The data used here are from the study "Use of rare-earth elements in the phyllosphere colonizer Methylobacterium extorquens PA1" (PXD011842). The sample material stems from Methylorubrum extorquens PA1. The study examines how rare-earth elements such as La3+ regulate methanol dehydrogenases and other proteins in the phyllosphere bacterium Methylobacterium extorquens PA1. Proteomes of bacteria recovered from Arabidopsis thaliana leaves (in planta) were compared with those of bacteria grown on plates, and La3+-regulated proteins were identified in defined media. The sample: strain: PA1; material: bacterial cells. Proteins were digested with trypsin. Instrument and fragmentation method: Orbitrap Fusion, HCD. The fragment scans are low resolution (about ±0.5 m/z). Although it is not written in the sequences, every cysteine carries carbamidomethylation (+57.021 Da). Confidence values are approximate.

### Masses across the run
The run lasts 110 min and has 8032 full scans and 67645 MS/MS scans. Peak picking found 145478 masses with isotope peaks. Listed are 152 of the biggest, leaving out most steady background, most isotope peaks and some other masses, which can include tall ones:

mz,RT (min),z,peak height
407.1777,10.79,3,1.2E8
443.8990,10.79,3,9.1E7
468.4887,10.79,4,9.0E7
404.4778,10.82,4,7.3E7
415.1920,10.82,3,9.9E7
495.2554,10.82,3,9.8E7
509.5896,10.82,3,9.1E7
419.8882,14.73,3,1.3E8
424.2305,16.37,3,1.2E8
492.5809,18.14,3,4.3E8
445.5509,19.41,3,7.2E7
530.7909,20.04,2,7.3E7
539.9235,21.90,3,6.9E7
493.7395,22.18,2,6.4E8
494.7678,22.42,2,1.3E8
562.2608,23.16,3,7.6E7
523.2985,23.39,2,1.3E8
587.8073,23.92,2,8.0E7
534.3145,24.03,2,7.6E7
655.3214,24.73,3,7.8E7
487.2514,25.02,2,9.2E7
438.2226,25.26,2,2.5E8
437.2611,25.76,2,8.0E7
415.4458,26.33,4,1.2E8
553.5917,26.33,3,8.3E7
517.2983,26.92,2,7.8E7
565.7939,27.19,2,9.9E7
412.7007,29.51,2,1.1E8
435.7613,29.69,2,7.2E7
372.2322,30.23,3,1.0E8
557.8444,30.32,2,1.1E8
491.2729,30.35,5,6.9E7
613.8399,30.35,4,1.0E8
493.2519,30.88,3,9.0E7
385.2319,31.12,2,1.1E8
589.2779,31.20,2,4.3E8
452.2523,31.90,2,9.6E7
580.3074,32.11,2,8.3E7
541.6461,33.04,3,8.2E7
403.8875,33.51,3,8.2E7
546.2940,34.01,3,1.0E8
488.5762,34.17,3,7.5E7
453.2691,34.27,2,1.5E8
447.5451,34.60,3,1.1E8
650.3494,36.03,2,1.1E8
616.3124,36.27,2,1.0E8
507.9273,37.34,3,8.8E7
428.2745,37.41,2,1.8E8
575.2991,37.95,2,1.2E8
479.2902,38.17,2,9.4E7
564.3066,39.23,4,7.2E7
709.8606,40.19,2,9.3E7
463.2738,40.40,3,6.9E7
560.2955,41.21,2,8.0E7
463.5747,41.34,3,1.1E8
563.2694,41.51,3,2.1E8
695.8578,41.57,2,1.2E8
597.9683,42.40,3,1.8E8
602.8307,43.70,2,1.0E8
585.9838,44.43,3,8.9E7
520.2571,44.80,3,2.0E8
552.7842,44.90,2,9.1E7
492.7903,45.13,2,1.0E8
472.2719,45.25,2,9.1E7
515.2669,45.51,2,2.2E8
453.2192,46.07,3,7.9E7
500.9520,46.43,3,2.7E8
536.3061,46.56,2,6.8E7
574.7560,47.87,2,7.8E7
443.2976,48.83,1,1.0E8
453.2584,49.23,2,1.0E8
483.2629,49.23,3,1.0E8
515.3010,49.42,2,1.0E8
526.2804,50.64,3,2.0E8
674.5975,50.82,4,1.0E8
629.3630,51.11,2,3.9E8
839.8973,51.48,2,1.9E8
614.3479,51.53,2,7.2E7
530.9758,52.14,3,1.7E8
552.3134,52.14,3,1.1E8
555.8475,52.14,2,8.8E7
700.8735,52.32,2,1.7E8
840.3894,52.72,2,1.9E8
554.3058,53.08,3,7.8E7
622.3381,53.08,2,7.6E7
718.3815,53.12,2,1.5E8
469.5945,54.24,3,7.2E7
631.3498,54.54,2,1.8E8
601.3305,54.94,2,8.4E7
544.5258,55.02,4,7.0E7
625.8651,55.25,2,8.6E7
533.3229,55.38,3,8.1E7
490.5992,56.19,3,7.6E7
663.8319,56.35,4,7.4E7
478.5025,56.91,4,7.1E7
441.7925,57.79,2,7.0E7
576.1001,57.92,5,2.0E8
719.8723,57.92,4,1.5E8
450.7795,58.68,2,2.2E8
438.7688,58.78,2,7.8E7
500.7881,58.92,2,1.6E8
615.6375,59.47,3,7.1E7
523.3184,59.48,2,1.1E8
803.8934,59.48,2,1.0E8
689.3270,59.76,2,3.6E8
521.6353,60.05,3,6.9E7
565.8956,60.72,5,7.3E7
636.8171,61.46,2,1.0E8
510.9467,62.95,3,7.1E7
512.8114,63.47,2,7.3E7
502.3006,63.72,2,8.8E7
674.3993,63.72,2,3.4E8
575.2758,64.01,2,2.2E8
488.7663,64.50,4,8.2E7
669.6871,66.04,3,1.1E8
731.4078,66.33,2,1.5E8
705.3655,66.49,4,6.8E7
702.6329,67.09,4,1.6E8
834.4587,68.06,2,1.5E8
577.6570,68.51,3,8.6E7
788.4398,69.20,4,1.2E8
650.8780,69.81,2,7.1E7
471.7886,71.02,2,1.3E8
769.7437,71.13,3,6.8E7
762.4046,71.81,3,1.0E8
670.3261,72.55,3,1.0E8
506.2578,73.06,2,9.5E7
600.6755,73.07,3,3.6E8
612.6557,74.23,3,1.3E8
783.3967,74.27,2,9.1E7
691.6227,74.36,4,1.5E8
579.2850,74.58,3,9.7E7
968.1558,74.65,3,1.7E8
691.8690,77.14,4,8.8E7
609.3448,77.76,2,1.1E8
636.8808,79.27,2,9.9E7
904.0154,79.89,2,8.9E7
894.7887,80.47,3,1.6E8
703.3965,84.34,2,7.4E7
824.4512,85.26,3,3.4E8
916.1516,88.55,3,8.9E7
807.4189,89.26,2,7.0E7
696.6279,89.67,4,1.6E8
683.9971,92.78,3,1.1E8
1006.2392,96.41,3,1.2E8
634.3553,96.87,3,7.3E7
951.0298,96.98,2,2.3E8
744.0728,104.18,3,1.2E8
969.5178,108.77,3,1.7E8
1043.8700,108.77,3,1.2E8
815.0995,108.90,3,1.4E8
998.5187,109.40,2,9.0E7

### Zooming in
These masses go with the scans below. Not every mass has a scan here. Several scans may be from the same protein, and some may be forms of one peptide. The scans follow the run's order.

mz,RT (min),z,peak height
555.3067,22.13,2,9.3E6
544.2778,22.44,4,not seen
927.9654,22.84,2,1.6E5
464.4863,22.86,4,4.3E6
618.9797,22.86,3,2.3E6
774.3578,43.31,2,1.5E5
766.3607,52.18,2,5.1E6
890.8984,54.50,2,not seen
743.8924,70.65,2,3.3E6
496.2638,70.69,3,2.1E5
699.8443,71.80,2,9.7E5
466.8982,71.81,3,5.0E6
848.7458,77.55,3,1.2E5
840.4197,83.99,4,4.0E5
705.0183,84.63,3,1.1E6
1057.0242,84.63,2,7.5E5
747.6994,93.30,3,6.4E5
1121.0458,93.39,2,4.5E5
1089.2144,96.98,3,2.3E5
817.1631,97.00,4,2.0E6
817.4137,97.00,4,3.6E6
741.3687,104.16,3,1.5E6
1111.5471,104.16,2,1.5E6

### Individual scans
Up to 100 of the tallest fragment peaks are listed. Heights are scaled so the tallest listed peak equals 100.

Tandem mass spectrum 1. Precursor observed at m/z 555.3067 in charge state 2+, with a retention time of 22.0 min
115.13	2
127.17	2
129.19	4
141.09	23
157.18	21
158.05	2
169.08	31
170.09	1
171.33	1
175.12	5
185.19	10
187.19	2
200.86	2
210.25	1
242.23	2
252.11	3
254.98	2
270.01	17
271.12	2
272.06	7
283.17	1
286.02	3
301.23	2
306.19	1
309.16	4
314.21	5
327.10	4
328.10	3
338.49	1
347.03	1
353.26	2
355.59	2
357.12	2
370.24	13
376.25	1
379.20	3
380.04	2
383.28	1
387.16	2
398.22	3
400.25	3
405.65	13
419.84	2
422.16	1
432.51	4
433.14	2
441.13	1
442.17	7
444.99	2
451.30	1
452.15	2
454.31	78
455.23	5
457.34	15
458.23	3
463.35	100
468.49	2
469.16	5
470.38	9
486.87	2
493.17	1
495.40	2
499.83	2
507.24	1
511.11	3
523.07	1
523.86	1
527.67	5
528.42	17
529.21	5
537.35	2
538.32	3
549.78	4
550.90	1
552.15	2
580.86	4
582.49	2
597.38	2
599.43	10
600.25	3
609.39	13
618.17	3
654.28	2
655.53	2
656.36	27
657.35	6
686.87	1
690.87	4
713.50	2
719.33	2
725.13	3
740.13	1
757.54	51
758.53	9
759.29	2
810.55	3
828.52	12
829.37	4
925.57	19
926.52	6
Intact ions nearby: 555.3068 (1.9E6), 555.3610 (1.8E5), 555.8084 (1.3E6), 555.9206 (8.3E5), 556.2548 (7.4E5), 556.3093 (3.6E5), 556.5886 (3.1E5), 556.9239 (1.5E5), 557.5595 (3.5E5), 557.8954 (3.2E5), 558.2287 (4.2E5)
Sequence: AIPATGAAGQPR, very high, 99%
Protein: Aspartate--tRNA(Asp/Asn) ligase (aspS, B7KN33, Methylorubrum extorquens)
Annotated peaks: y10++ (463.35); b5+ (454.31); y8+ (757.54); y7+ (656.36); a2+ or y1-H2O+ (157.18); y10+ (925.57); y5+ (528.42); y4+ (457.34); y8-H2O++ (370.24); y9+ (828.52); y6+ (599.43); b2+ (185.19); y8+ M+1 (758.53); y10+ M+1 (926.52); y7+ M+1 (657.35); b5+ M+1 (455.23); y1+ (175.12); y9+ M+1 (829.37); y4+ M+1 (458.23); y3+ (400.25); y6+ M+1 (600.25)

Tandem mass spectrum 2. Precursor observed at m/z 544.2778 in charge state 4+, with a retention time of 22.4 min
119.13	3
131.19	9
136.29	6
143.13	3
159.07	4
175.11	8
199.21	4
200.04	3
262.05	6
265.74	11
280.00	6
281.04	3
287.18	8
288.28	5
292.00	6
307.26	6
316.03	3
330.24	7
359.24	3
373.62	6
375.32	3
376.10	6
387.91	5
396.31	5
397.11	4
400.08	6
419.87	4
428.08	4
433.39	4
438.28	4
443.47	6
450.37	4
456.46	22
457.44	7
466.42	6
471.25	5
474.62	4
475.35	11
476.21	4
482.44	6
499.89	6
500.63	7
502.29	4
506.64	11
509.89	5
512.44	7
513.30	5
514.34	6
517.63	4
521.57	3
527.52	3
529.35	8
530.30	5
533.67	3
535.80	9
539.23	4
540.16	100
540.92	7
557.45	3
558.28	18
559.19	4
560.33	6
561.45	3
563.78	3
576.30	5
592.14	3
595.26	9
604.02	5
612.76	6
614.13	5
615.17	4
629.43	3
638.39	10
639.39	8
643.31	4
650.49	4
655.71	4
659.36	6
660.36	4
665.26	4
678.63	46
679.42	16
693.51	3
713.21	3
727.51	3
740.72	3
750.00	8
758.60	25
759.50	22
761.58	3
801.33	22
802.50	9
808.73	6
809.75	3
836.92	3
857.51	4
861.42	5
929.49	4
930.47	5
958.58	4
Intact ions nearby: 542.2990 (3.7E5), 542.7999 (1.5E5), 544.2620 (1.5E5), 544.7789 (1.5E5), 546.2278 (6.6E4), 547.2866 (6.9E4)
Sequence: YRTHTCGAIRPSDVGQTVR, very high, 99%
Protein: Aspartate--tRNA(Asp/Asn) ligase (aspS, B7KN33, Methylorubrum extorquens)
Annotated peaks: y13++ (678.63); y14++ or b13++ (758.60); b6-H2O+ (801.33); b6-H2O+ M+1 (802.50); y1+ (175.11); y5+ (560.33); y8+ (861.42); y9+ (958.58); y3+ (375.32)

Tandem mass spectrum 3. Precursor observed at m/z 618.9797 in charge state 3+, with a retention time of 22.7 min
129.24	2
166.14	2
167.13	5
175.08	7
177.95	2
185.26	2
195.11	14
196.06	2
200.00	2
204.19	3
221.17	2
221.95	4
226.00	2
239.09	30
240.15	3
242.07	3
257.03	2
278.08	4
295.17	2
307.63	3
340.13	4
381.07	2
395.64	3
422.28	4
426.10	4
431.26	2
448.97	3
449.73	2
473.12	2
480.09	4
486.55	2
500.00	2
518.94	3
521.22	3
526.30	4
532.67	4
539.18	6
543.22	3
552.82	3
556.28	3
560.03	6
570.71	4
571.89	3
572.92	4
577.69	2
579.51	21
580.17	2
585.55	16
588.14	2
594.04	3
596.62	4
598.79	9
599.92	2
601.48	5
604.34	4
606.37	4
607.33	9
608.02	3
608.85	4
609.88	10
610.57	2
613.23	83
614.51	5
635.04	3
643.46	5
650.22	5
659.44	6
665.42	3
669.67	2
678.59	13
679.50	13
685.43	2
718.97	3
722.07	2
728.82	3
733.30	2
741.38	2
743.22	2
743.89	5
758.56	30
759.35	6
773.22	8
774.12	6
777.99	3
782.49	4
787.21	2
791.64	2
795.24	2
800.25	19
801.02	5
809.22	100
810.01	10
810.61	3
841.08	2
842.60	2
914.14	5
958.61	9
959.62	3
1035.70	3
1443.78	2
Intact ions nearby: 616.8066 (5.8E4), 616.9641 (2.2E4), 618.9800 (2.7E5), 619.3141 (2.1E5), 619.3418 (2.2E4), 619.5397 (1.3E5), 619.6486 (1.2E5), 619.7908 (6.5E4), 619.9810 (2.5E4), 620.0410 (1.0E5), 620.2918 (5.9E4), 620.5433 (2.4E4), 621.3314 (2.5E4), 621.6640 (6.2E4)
Against scan 2, this peptide measures about 319.16 Da lighter. Recurring here: that scan's y1+, y9+ and y13++.
Sequence: THTCGAIRPSDVGQTVR, very high, 99%
Protein: Aspartate--tRNA(Asp/Asn) ligase (aspS, B7KN33, Methylorubrum extorquens)
Annotated peaks: y15++ (809.22); precursor-H2O+++ (613.23); y14++ (758.56); b2+ (239.09); y16-H2O+++ (579.51); y15-H2O++ or y15-NH3++ (800.25); y16+++ (585.55); y13++ (678.59); y9+ (958.61); b11++ (598.79); y1+ (175.08); y6+ (659.44); b5-H2O+ (539.18); y11++ (614.51); b3+ (340.13); y5-NH3+ (543.22); y9+ M+1 (959.62); y8++ (431.26); b7+ (741.38)

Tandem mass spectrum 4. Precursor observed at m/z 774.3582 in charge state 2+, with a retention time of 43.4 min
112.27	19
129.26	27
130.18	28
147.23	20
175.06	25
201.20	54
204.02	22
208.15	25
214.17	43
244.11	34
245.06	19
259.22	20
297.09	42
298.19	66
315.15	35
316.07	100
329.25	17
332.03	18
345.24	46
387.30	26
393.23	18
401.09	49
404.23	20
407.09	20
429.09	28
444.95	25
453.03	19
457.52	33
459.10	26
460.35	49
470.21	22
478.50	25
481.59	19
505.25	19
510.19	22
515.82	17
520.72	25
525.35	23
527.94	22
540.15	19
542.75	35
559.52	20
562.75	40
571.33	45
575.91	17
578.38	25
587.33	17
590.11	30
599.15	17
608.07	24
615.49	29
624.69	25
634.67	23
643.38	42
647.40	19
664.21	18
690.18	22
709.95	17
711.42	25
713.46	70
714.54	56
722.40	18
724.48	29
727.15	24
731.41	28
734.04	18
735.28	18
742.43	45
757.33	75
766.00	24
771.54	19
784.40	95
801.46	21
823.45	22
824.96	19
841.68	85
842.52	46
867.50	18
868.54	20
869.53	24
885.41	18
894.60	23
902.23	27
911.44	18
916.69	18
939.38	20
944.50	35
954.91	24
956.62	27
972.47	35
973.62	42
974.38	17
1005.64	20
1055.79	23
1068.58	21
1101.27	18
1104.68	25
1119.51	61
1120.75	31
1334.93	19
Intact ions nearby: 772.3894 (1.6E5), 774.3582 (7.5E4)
Sequence: AEDLM(+15.99)MGAPAEATPK, high, 95%
Protein: Aspartate--tRNA(Asp/Asn) ligase (aspS, B7KN33, Methylorubrum extorquens)
Annotated peaks: b3+ (316.07); y8+ (784.40); y7+ (713.46); b3-H2O+ (298.19); y11+ (1119.51); b2+ (201.20); y3+ (345.24); y10+ (972.47); y2+ (244.11); b4+ (429.09); y9-H2O+ (823.45); y1+ (147.23)

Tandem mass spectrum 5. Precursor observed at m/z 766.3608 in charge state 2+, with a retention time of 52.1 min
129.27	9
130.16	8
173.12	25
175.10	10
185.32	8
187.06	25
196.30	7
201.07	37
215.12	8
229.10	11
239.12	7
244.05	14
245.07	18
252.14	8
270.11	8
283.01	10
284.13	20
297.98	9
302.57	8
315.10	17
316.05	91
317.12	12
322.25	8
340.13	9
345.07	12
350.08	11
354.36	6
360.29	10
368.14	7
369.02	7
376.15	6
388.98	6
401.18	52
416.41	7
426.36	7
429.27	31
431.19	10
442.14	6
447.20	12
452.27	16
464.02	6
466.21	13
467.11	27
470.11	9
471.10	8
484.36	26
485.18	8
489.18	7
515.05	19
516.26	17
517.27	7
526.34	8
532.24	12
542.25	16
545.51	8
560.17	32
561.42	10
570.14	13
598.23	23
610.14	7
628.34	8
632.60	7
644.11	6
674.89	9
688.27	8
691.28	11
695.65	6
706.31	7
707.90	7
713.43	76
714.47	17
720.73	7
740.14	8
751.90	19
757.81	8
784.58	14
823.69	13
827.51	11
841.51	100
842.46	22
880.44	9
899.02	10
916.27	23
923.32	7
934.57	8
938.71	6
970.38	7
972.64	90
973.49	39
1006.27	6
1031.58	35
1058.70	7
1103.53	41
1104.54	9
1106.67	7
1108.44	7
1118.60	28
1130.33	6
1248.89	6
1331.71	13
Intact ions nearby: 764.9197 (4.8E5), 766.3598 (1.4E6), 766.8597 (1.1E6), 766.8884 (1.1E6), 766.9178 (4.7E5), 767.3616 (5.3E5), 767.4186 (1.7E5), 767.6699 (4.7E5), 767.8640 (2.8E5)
Relative to scan 4, the neutral mass is about 15.99 Da lighter. The peaks in common include scan 4's b2+, b3+, b4+, y2+, y3+, y7+, y8+ and y10+. Moved by the same mass: scan 4's y11+ to 1103.53.
Sequence: AEDLMMGAPAEATPK, very high, 99%
Protein: Aspartate--tRNA(Asp/Asn) ligase (aspS, B7KN33, Methylorubrum extorquens)
Annotated peaks: y9+ (841.51); b3+ (316.05); y10+ (972.64); y7+ (713.43); a4+ (401.18); y11+ (1103.53); y10+ M+1 (973.49); b2+ (201.07); b5+ (560.17); b4+ (429.27); a2+ (173.12); b9+ (916.27); y6-H2O+ (598.23); y9+ M+1 (842.46); y7+ M+1 (714.47); b5-H2O+ (542.25); y2+ (244.05); y8+ (784.58); y13+ (1331.71); y3+ (345.07); a5+ (532.24); b6+ (691.28); y11+ M+1 (1104.54); b3-H2O+ (297.98); y4+ (416.41)

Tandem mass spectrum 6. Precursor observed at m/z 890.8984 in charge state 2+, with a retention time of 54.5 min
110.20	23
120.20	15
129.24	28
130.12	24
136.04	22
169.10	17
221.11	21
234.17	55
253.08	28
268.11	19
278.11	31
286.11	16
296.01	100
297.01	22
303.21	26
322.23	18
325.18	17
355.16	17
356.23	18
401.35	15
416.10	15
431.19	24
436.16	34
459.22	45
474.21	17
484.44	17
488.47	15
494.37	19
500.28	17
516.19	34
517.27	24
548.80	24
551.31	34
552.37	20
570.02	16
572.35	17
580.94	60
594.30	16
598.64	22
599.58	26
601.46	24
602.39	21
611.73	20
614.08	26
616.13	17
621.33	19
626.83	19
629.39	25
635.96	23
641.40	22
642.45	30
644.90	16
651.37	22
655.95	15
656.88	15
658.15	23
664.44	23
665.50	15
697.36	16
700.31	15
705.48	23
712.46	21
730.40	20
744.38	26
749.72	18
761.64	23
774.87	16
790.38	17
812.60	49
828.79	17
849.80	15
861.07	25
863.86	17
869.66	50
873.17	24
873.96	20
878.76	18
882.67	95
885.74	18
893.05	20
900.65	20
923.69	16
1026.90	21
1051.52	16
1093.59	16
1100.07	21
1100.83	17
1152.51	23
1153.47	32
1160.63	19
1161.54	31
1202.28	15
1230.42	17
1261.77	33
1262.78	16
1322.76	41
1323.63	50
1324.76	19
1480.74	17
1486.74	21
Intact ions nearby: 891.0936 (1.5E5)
Sequence: (+43.01)-DHYGLTQCVIDSDSK, high, 85%
Protein: Aspartate--tRNA(Asp/Asn) ligase (aspS, B7KN33, Methylorubrum extorquens)
Annotated peaks: b2+ (296.01); y2+ (234.17); b3+ (459.22); y12+ (1322.76); b4+ (516.19); y5+ (551.31); y4+ (436.16); b2-H2O+ (278.11); b5+ (629.39); a3+ (431.19); y10+ (1152.51); immonium H (110.20); y6+ (664.44); immonium Y (136.04); b6-H2O+ (712.46); b6+ (730.40); a2+ (268.11); b10+ (1230.42); y9+ (1051.52)

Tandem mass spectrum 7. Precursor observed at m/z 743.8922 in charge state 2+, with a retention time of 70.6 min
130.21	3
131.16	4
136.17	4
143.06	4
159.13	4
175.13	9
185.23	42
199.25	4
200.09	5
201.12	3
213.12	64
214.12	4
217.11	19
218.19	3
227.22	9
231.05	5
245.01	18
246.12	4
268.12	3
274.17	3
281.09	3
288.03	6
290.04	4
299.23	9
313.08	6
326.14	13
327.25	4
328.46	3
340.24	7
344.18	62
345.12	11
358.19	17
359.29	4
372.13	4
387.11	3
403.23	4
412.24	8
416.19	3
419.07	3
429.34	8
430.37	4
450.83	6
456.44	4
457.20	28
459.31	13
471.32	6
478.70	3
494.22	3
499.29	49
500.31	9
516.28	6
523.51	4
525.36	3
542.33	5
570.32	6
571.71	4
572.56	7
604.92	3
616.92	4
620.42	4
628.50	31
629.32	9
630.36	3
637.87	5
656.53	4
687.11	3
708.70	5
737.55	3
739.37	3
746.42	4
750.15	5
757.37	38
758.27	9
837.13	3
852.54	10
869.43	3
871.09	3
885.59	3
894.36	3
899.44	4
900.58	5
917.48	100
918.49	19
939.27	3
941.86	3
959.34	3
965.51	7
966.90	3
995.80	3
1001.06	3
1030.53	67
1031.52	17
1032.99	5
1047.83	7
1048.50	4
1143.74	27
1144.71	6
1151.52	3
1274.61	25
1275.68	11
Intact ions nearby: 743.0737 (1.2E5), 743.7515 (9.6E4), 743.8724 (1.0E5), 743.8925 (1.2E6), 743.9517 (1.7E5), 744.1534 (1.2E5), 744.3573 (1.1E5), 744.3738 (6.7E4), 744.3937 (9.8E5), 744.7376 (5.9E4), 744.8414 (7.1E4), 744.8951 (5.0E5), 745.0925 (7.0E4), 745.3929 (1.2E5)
Sequence: IVMLLCEEPNIR, very high, 99%
Protein: Aspartate--tRNA(Asp/Asn) ligase (aspS, B7KN33, Methylorubrum extorquens)
Annotated peaks: y7+ (917.48); y8+ (1030.53); b2+ (213.12); b3+ (344.18); y4+ (499.29); a2+ (185.23); y6+ (757.37); y5+ (628.50); b4+ (457.20); y9+ (1143.74); y10+ (1274.61); y7+ M+1 (918.49); y8+ M+1 (1031.52); b3-H2O+ (326.14); y7++ (459.31); y10+ M+1 (1275.68); y4+ M+1 (500.31); y5+ M+1 (629.32); y1+ (175.13); y6+ M+1 (758.27); a4+ (429.34); b5+ (570.32); y9+ M+1 (1144.71); a5+ (542.33); y7-H2O+ (899.44); y6-H2O+ (739.37)

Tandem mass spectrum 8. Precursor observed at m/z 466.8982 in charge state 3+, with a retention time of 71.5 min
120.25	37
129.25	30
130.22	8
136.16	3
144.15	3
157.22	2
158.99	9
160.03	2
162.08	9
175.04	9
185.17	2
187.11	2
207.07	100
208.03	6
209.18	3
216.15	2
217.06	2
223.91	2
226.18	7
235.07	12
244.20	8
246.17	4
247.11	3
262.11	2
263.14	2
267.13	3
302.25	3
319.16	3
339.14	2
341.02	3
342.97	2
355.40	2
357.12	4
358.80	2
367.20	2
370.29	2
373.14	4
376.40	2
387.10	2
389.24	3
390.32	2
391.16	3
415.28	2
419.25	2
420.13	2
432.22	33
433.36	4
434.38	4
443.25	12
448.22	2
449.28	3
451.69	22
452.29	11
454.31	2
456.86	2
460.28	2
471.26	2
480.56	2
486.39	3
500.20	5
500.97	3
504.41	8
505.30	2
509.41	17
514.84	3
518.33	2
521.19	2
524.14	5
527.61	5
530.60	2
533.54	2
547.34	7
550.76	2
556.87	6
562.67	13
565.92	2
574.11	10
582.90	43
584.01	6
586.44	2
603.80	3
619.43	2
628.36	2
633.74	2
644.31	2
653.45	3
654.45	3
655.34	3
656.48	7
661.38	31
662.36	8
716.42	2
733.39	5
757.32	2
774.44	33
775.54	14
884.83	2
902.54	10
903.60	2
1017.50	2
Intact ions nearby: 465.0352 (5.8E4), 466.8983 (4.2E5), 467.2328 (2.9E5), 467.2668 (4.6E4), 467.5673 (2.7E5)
Sequence: SFFDKLNDWAR, very high, 99%
Protein: Aspartate--tRNA(Asp/Asn) ligase (aspS, B7KN33, Methylorubrum extorquens)
Annotated peaks: a2+ (207.07); y9++ (582.90); immonium F (120.25); y3+ (432.22); y6+ (774.44); y5+ (661.38); y7++ (451.69); y8++ (509.41); y6+ M+1 (775.54); b2+ (235.07); y7+ (902.54); y9-H2O++ or y9-NH3++ (574.11); immonium W (158.99); y1+ (175.04); y5+ M+1 (662.36); y10++ (656.48); y4+ (547.34); y3+ M+1 (433.36); y2+ (246.17); y5-NH3+ (644.31); y7+ M+1 (903.60); y8+ (1017.50)

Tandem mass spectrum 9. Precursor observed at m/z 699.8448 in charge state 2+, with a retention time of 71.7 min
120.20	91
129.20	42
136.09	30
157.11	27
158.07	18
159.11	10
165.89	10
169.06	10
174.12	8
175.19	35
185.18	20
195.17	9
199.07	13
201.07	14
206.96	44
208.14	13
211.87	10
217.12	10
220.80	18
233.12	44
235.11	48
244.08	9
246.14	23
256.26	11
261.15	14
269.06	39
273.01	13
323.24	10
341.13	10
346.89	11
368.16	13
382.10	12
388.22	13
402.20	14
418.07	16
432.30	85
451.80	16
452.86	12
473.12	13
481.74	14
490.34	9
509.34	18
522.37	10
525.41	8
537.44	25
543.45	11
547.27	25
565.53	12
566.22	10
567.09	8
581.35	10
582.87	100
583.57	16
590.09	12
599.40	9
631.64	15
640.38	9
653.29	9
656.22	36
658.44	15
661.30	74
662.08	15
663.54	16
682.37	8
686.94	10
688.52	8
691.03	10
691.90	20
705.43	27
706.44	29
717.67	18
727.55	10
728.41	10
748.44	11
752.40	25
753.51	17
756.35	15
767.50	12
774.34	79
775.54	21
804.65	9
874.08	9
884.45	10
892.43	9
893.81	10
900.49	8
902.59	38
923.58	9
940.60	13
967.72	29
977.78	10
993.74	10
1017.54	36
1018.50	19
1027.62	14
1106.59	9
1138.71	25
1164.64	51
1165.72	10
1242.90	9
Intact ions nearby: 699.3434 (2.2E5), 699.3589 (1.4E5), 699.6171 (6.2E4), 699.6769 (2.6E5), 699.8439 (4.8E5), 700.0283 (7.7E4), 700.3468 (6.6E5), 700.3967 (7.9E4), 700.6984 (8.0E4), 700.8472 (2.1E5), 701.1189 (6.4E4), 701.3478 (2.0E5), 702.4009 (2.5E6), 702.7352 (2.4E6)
The same neutral mass as scan 8, at another charge and at about the same time. The peaks in common include scan 8's y5+, y6+, y7+, y7++, y8+, y8++, y9++ and y10++.
Sequence: SFFDKLNDWAR, very high, 99%
Protein: Aspartate--tRNA(Asp/Asn) ligase (aspS, B7KN33, Methylorubrum extorquens)
Annotated peaks: y9++ (582.87); immonium F (120.20); y3+ (432.30); y6+ (774.34); y5+ (661.30); y9+ (1164.64); b2+ (235.11); y7+ (902.59); y8+ (1017.54); y10++ (656.22); y1+ (175.19); y1-H2O+ (157.11); y4+ (547.27); y2+ (246.14); y8+ M+1 (1018.50); y8++ (509.34); y7++ (451.80); b3+ (382.10); y9+ M+1 (1165.72); immonium W (159.11); y7-H2O+ (884.45); b2-H2O+ (217.12); precursor-H2O++ (691.03)

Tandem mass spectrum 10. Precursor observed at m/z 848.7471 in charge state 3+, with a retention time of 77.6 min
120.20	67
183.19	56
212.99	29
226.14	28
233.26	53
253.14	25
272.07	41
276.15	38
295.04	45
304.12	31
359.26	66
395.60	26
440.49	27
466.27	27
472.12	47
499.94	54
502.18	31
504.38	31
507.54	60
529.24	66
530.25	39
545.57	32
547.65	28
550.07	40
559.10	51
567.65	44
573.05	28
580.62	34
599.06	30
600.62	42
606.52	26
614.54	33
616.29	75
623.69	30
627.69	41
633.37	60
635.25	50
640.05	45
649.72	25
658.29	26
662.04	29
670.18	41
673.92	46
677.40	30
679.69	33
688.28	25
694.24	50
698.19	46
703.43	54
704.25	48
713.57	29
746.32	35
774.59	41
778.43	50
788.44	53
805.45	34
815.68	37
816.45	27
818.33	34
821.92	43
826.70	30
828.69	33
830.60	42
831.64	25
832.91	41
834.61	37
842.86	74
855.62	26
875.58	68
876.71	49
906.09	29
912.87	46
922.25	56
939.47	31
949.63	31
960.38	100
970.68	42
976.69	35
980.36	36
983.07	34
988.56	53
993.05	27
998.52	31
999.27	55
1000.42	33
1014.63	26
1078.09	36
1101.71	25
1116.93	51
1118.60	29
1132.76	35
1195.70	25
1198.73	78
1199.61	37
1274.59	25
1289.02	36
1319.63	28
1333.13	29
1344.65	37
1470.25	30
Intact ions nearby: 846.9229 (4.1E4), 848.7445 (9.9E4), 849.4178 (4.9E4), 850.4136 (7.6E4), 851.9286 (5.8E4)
Sequence: M(+15.99)REGGFFEFQTPILTASSPEGAR, very high, 99%
Protein: Aspartate--tRNA(Asp/Asn) ligase (aspS, B7KN33, Methylorubrum extorquens)
Annotated peaks: y12+ (1198.73); y6+ (616.29); precursor-H2O+++ (842.86); y9+ (875.58); immonium F (120.20); y5+ (529.24); y7+ (703.43); y10+ (988.56); b6+ (694.24); y9+ M+1 (876.71); b11++ (673.92); y8+ (774.59); a2+ (276.15); y12+ M+1 (1199.61); b2+ (304.12); b6-NH3+ (677.40); b14-H2O++ (826.70); b12-H2O++ (713.57); y11+ (1101.71)

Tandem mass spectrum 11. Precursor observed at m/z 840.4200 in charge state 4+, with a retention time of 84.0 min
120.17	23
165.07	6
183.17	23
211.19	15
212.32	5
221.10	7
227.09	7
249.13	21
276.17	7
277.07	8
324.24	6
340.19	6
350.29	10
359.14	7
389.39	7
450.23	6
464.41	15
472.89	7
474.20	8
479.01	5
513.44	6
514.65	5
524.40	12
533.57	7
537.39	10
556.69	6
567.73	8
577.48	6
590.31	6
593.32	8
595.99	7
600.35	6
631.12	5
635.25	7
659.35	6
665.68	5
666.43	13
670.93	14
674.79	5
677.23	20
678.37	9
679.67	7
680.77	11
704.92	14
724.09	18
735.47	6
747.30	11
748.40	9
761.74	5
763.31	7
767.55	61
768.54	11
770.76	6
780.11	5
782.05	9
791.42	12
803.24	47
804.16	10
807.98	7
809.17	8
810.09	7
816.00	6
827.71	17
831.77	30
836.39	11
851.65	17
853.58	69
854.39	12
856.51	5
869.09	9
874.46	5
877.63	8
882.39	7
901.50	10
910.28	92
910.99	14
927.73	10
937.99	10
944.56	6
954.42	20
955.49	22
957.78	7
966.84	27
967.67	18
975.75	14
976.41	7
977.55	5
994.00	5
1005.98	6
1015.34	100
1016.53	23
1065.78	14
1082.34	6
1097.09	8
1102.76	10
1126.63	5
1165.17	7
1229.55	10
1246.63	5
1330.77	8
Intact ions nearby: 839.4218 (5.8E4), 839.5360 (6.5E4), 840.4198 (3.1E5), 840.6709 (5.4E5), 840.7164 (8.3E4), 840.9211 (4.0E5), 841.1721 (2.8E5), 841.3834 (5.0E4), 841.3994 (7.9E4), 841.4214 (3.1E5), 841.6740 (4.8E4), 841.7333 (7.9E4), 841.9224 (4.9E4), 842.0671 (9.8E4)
Sequence: MREGGFFEFQTPILTASSPEGARDYLVPSR, very high, 99%
Protein: Aspartate--tRNA(Asp/Asn) ligase (aspS, B7KN33, Methylorubrum extorquens)
Annotated peaks: y19++ (1015.34); y17++ (910.28); y16++ (853.58); y14++ (767.55); y15++ (803.24); y18++ (966.84); immonium F (120.17); y19+++ (677.23); b8+ (954.42); y13++ (724.09); b14++ (827.71); y20++ (1065.78); b10+ (1229.55); b15-H2O++ (869.09); b11+ (1330.77); b4+ (474.20); y3+ (359.14)

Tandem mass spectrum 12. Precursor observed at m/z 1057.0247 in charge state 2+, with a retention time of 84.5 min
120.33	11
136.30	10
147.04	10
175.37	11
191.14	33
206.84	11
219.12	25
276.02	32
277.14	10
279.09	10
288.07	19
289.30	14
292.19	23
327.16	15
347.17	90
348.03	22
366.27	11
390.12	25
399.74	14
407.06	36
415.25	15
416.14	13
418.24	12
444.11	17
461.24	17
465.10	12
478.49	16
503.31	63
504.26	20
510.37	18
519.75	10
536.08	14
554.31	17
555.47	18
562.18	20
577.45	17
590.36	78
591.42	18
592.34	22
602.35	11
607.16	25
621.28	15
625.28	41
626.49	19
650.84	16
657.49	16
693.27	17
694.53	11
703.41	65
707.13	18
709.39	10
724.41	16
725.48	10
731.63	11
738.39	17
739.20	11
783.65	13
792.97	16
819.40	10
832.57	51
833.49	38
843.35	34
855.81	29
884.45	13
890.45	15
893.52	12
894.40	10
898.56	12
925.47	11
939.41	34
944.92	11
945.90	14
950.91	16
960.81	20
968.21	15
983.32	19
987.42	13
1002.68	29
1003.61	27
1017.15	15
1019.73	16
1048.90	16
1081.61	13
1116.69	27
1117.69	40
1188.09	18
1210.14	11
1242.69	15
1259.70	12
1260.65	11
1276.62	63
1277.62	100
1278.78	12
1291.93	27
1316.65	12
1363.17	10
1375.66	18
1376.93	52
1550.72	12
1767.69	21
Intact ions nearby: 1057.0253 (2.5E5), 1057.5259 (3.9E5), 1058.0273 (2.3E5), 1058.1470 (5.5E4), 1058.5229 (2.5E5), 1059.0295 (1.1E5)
Sequence: AFQYDIVCNGIELSSGAIR, very high, 99%
Protein: Aspartate--tRNA(Asp/Asn) ligase (aspS, B7KN33, Methylorubrum extorquens)
Annotated peaks: b3+ (347.17); y6+ (590.36); y7+ (703.41); y5+ (503.31); y12+ (1276.62); y8+ (832.57); b5+ (625.28); a2+ (191.14); y10+ (1002.68); y11+ (1116.69); b2+ (219.12); y5+ M+1 (504.26); b4+ (510.37); y13+ (1375.66); y6+ M+1 (591.42); b6+ (738.39); b7-H2O+ (819.40)

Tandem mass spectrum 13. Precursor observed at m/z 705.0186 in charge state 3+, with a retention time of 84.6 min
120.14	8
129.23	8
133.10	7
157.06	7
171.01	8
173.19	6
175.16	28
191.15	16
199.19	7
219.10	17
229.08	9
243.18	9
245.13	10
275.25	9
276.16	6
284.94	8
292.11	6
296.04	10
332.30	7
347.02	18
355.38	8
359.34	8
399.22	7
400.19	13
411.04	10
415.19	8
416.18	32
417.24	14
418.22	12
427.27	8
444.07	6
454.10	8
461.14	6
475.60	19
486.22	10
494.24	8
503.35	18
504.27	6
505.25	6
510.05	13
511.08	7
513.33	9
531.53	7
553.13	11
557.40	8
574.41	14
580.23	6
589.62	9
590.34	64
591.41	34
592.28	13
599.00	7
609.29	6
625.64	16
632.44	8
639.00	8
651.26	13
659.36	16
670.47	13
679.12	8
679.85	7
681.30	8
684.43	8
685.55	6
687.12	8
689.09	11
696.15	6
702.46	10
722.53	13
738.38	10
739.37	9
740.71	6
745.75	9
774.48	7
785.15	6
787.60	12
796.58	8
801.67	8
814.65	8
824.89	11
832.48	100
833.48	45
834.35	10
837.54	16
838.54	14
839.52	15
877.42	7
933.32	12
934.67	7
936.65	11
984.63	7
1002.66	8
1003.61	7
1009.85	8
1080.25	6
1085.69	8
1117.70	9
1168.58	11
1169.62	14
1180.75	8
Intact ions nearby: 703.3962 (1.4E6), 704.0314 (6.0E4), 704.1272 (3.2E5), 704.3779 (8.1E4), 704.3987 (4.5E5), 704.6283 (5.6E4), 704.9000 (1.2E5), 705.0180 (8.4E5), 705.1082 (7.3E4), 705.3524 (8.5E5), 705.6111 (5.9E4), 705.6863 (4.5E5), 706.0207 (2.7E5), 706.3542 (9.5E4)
The same neutral mass as scan 12, in a different charge state and at about the same time. Shared peaks include scan 12's b2+, b3+, b6+, y5+, y6+, y8+ and y10+.
Sequence: AFQYDIVCNGIELSSGAIR, very high, 99%
Protein: Aspartate--tRNA(Asp/Asn) ligase (aspS, B7KN33, Methylorubrum extorquens)
Annotated peaks: y8+ (832.48); y6+ (590.34); y8+ M+1 (833.48); y4+ (416.18); y1+ (175.16); b3+ (347.02); y5+ (503.35); b2+ (219.10); a2+ (191.15); b7+ (837.54); b10+ (1168.58); y5-NH3+ (486.22); b6+ (738.38); immonium F (120.14); y12++ (639.00); y10+ (1002.66); y3+ (359.34); y4-NH3+ (399.22); y1-H2O+ (157.06); y5+ M+1 (504.27)

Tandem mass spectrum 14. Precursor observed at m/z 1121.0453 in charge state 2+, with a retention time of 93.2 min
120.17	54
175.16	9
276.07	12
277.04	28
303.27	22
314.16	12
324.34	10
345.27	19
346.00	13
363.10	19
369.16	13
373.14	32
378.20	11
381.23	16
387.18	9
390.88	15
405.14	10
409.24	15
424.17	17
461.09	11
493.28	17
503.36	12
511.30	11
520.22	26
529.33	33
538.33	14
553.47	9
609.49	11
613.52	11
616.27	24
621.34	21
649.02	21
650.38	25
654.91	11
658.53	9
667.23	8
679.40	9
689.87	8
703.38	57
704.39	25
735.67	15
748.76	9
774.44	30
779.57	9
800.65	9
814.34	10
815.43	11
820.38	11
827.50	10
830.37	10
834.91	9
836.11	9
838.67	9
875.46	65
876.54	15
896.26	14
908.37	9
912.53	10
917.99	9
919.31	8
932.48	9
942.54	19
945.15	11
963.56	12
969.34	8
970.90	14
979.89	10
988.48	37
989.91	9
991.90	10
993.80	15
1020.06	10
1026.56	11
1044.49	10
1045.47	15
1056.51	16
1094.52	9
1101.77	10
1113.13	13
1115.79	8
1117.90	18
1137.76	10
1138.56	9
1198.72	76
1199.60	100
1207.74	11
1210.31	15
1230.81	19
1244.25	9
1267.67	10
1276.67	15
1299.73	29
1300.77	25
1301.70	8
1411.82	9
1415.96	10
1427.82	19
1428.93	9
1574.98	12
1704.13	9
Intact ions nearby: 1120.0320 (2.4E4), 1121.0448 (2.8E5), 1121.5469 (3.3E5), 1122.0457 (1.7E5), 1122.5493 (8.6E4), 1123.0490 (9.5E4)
Relative to scan 10, the neutral mass is about 303.14 Da lighter. Recurring here: that scan's y5+, y6+, y7+, y8+, y9+, y10+, y11+ and y12+.
Sequence: EGGFFEFQTPILTASSPEGAR, very high, 99%
Protein: Aspartate--tRNA(Asp/Asn) ligase (aspS, B7KN33, Methylorubrum extorquens)
Annotated peaks: y12+ (1198.72); y9+ (875.46); y7+ (703.38); immonium F (120.17); y10+ (988.48); y5+ (529.33); b4-H2O+ (373.14); y8+ (774.44); y13+ (1299.73); b5-H2O+ (520.22); y13+ M+1 (1300.77); y7+ M+1 (704.39); y6+ (616.27); y3+ (303.27); b8+ (942.54); y14+ (1427.82); y9+ M+1 (876.54); b5+ (538.33); y15+ (1574.98); y5-H2O+ (511.30); b9-NH3+ (1026.56); b7+ (814.34); y11+ (1101.77); y14+ M+1 (1428.93); y1+ (175.16); b6+ (667.23)

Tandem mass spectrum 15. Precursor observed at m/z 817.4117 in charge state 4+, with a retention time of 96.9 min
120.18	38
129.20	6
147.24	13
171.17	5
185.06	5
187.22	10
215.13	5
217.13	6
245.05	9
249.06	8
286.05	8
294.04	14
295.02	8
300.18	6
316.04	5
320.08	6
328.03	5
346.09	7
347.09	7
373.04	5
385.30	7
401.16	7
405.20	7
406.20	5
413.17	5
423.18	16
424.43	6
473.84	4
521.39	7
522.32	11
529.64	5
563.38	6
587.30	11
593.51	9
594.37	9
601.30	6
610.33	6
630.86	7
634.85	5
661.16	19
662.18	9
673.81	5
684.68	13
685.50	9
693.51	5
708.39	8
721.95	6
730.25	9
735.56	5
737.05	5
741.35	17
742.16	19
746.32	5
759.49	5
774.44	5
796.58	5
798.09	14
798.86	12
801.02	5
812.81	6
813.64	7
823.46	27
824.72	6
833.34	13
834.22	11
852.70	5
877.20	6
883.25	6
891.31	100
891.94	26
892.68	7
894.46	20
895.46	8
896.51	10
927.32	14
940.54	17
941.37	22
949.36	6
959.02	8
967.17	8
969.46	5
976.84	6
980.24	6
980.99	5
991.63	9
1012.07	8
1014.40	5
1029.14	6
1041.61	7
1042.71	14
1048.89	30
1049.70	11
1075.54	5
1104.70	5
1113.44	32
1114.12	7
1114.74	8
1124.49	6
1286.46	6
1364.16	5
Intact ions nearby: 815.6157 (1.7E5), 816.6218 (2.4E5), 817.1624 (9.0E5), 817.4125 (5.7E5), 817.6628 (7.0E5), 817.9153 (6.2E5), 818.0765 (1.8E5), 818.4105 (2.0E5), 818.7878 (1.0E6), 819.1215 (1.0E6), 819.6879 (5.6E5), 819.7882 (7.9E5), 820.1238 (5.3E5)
Sequence: YGVDKPDLRNPLIIADVTDEFADDAVEFK at M+1, high, 85%
Protein: Aspartate--tRNA(Asp/Asn) ligase (aspS, B7KN33, Methylorubrum extorquens)
Annotated peaks: b16++ (891.31); immonium F (120.18); b20++ (1113.44); b19++ (1048.89); y7+ (823.46); b24+++ (891.94); y8+ (894.46); b18+++ (661.16); b17++ or y17-H2O++ (940.54); b13++ (741.35); y3+ (423.18); b14++ (798.09); y2+ (294.04); b15++ (833.34); y1+ (147.24); y4+ (522.32); b16+++ (594.37); y5+ (593.51); y8+ M+1 (895.46); y6+ (708.39); y3-H2O+ (405.20); y9+ (1041.61); b5+ (563.38); b3+ (320.08); y14++ (801.02)

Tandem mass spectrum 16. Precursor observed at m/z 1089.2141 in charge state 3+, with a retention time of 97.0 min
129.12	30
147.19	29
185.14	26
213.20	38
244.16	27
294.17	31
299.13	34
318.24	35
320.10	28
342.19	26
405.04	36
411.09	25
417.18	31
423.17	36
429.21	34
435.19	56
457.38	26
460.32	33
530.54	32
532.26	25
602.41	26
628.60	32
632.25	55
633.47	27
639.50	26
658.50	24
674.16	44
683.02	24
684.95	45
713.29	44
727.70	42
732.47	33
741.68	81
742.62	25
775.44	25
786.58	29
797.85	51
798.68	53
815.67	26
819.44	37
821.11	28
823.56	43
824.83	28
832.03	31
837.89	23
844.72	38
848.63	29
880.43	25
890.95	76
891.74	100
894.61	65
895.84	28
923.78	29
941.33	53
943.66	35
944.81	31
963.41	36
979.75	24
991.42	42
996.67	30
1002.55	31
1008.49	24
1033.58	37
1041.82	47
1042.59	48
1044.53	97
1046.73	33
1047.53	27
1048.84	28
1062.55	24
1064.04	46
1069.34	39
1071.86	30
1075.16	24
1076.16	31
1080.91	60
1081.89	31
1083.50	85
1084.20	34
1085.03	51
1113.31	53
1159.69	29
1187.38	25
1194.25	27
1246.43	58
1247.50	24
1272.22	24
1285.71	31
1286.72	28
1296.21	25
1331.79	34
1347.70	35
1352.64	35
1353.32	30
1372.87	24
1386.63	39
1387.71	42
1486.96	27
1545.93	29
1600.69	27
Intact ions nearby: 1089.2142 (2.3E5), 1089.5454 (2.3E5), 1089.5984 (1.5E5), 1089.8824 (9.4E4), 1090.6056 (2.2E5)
Sequence: YGVDKPDLRNPLIIADVTDEFADDAVEFK, very high, 99%
Protein: Aspartate--tRNA(Asp/Asn) ligase (aspS, B7KN33, Methylorubrum extorquens)
Annotated peaks: b9+ (1044.53); precursor-H2O+++ (1083.50); b13++ (741.68); b16++ (890.95); y8+ (894.61); y22++ (1246.43); b4+ (435.19); b20++ (1113.31); y9+ (1041.82); b12++ (684.95); y7+ (823.56); y12+ M+1 (1387.71); b18++ (991.42); y12+ (1386.63); y3+ (423.17); y24++ (1352.64); b11++ (628.60); y11+ (1285.71); y2+ (294.17); y1-H2O+ (129.12); y1+ (147.19); b15-H2O++ (824.83); b3+ (320.10); y11+ M+1 (1286.72); b19++ (1048.84); b27++ (1486.96); y14+ (1600.69); b7+ (775.44); b25++ (1372.87)

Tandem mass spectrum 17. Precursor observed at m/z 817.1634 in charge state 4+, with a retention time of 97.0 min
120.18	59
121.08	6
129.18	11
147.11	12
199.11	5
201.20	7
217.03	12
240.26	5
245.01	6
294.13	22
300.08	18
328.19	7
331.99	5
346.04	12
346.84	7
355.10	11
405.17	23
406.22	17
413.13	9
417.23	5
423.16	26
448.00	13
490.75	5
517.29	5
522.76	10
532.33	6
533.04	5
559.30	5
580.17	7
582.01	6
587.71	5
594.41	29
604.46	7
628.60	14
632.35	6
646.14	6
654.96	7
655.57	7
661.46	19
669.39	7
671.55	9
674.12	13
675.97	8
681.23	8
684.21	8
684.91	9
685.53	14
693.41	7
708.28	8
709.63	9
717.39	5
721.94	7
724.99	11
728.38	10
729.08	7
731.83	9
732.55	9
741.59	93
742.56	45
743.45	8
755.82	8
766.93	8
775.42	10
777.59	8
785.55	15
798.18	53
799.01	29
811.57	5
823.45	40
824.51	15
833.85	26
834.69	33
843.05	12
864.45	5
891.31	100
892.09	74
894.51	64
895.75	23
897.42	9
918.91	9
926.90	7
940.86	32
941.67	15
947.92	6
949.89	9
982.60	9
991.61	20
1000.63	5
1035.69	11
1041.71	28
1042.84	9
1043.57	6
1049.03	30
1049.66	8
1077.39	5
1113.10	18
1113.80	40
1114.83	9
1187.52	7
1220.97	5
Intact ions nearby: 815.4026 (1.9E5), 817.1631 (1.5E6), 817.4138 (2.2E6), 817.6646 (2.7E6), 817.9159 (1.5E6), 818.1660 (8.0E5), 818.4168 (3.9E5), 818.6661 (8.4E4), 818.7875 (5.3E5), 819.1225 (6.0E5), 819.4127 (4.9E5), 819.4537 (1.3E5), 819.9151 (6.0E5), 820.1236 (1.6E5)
Same neutral mass as scan 16, in a different charge state and at about the same time. Recurring here: scan 16's b19++, b20++, y1+, y2+, y3+, y7+, y8+ and y9+.
Sequence: YGVDKPDLRNPLIIADVTDEFADDAVEFK, very high, 99%
Protein: Aspartate--tRNA(Asp/Asn) ligase (aspS, B7KN33, Methylorubrum extorquens)
Annotated peaks: b16++ (891.31); b13++ (741.59); y8+ (894.51); immonium F (120.18); b14++ (798.18); y7+ (823.45); b17++ (940.86); b19++ (1049.03); y9+ (1041.71); b15++ (833.85); y3+ (423.16); y2+ (294.13); b20++ (1113.10); y7+ M+1 (824.51); b11++ (628.60); y8++ (448.00); y1+ (147.11); y1-H2O+ (129.18); b9++ (522.76); b7+ (775.42); y17++ (949.89); y9+ M+1 (1042.84); b12++ (684.91); y6+ (708.28); b4-H2O+ (417.23)

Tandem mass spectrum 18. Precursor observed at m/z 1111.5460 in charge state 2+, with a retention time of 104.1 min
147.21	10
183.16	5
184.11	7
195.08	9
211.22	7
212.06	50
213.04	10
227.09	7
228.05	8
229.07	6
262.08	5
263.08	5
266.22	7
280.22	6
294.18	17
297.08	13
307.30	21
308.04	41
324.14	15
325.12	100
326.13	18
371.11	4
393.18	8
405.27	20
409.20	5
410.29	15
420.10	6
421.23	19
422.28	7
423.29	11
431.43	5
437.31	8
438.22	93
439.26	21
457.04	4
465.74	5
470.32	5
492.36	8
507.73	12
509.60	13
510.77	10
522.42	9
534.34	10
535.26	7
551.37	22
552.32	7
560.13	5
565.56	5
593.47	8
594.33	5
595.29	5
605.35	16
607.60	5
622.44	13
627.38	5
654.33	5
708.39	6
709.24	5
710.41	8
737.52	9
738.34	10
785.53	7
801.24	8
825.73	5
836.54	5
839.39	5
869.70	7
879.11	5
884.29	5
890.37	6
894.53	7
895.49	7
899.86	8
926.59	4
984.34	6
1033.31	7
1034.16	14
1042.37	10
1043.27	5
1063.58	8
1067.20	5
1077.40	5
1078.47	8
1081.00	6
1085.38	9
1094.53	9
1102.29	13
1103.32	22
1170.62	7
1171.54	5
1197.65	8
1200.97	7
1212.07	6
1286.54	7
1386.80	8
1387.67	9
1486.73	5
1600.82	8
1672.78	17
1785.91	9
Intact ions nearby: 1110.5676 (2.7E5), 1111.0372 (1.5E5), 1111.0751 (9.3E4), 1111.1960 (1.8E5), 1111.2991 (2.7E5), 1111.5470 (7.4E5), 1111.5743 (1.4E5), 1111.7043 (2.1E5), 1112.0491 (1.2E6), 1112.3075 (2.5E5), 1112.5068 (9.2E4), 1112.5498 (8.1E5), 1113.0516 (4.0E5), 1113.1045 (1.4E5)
Against scan 16, this peptide measures about 1043.54 Da lighter. Recurring here: that scan's y1+, y2+, y3+, y8+, y12+ and y14+.
Sequence: NPLIIADVTDEFADDAVEFK, very high, 99%
Protein: Aspartate--tRNA(Asp/Asn) ligase (aspS, B7KN33, Methylorubrum extorquens)
Annotated peaks: b3+ (325.12); b4+ (438.22); b2+ (212.06); b3-NH3+ (308.04); precursor-NH3++ (1103.32); b5+ (551.37); b4+ M+1 (439.26); b3-H2O+ (307.30); y3-H2O+ (405.27); b4-NH3+ (421.23); y2+ (294.18); a16+ (1672.78); b6-NH3+ (605.35); a4+ (410.29); b6+ (622.44); a3+ (297.08); y3+ (423.29); b5-NH3+ (534.34); y1+ (147.21); b2-NH3+ (195.08); y4+ (522.42); b7+ (737.52); y12+ (1386.80); y14+ (1600.82); y5+ (593.47); a2+ (184.11); b5+ M+1 (552.32); y10+ (1170.62); y8+ (894.53); b4-NH3+ M+1 (422.28); y6+ (708.39); a14+ (1486.73); b8+ (836.54); y10+ M+1 (1171.54)

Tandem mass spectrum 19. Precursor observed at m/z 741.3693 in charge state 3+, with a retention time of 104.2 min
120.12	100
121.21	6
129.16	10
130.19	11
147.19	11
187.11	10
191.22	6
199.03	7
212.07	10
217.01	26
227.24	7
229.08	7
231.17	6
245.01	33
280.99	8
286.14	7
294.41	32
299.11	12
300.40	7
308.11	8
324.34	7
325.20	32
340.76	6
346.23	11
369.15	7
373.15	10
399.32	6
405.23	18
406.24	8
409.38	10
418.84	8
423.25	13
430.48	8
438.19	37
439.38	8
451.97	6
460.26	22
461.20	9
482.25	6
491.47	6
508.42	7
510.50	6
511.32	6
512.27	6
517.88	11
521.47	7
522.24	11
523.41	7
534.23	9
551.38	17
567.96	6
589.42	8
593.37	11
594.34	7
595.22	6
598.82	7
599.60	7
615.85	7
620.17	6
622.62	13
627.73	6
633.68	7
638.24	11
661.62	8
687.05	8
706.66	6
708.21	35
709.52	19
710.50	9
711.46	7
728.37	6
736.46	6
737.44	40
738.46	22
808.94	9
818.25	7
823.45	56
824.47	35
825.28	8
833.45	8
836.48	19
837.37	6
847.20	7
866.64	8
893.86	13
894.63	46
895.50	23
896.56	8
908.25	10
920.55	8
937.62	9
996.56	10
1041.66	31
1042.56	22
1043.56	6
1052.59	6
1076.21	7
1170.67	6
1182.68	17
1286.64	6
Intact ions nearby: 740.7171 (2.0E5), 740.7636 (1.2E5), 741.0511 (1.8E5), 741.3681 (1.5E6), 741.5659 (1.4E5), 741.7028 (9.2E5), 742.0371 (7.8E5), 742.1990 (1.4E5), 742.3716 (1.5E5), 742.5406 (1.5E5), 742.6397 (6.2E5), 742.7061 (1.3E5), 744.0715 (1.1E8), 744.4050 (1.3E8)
The same neutral mass as scan 18, in a different charge state and at about the same time. Recurring here: that scan's y1+, y2+, y3+, y4+, y5+, y6+, y8+ and y10+.
Sequence: NPLIIADVTDEFADDAVEFK, very high, 99%
Protein: Aspartate--tRNA(Asp/Asn) ligase (aspS, B7KN33, Methylorubrum extorquens)
Annotated peaks: immonium F (120.12); y7+ (823.45); y8+ (894.63); b7+ (737.44); b4+ (438.19); y6+ (708.21); y7+ M+1 (824.47); y2+ (294.41); b3+ (325.20); y9+ (1041.66); y8+ M+1 (895.50); b7+ M+1 (738.46); y9+ M+1 (1042.56); a7+ (709.52); b8+ or y15++ (836.48); y3-H2O+ (405.23); b5+ (551.38); y3+ (423.25); b6+ (622.62); y1+ (147.19); y1-NH3+ (130.19); y4+ (522.24); b10-H2O++ (517.88); y5+ (593.37); y1-H2O+ (129.16); b2+ (212.07); b9+ (937.62); b9-NH3+ (920.55); b4+ M+1 (439.38); b10+ (1052.59); y10+ (1170.67)

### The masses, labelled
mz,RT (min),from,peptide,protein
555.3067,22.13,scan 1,AIPATGAAGQPR,aspS
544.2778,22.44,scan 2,YRTHTCGAIRPSDVGQTVR,aspS
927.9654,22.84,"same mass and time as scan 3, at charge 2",THTCGAIRPSDVGQTVR,aspS
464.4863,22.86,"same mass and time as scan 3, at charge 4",THTCGAIRPSDVGQTVR,aspS
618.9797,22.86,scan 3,THTCGAIRPSDVGQTVR,aspS
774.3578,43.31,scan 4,AEDLM(+15.99)MGAPAEATPK,aspS
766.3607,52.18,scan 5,AEDLMMGAPAEATPK,aspS
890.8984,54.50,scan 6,(+43.01)-DHYGLTQCVIDSDSK,aspS
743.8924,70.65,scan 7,IVMLLCEEPNIR,aspS
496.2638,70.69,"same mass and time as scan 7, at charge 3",IVMLLCEEPNIR,aspS
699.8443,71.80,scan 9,SFFDKLNDWAR,aspS
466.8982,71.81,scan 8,SFFDKLNDWAR,aspS
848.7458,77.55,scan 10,M(+15.99)REGGFFEFQTPILTASSPEGAR,aspS
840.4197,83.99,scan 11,MREGGFFEFQTPILTASSPEGARDYLVPSR,aspS
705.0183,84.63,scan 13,AFQYDIVCNGIELSSGAIR,aspS
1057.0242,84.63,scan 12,AFQYDIVCNGIELSSGAIR,aspS
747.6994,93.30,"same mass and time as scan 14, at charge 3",EGGFFEFQTPILTASSPEGAR,aspS
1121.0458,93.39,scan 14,EGGFFEFQTPILTASSPEGAR,aspS
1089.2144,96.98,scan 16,YGVDKPDLRNPLIIADVTDEFADDAVEFK,aspS
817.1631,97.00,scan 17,YGVDKPDLRNPLIIADVTDEFADDAVEFK,aspS
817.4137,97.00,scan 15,YGVDKPDLRNPLIIADVTDEFADDAVEFK at M+1,aspS
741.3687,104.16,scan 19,NPLIIADVTDEFADDAVEFK,aspS
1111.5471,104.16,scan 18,NPLIIADVTDEFADDAVEFK,aspS

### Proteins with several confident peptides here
- Scans 1, 2, 3, 4, 5, 6, 7, 8, 9, 10, 11, 12, 13, 14, 15, 16, 17, 18 and 19: 13 peptides of Aspartate--tRNA(Asp/Asn) ligase (aspS, B7KN33, Methylorubrum extorquens). These scans cover residues 4-22, 43-57, 156-185, 286-314, 328-350, 485-503, 552-563 and 574-588 of its 604 residues.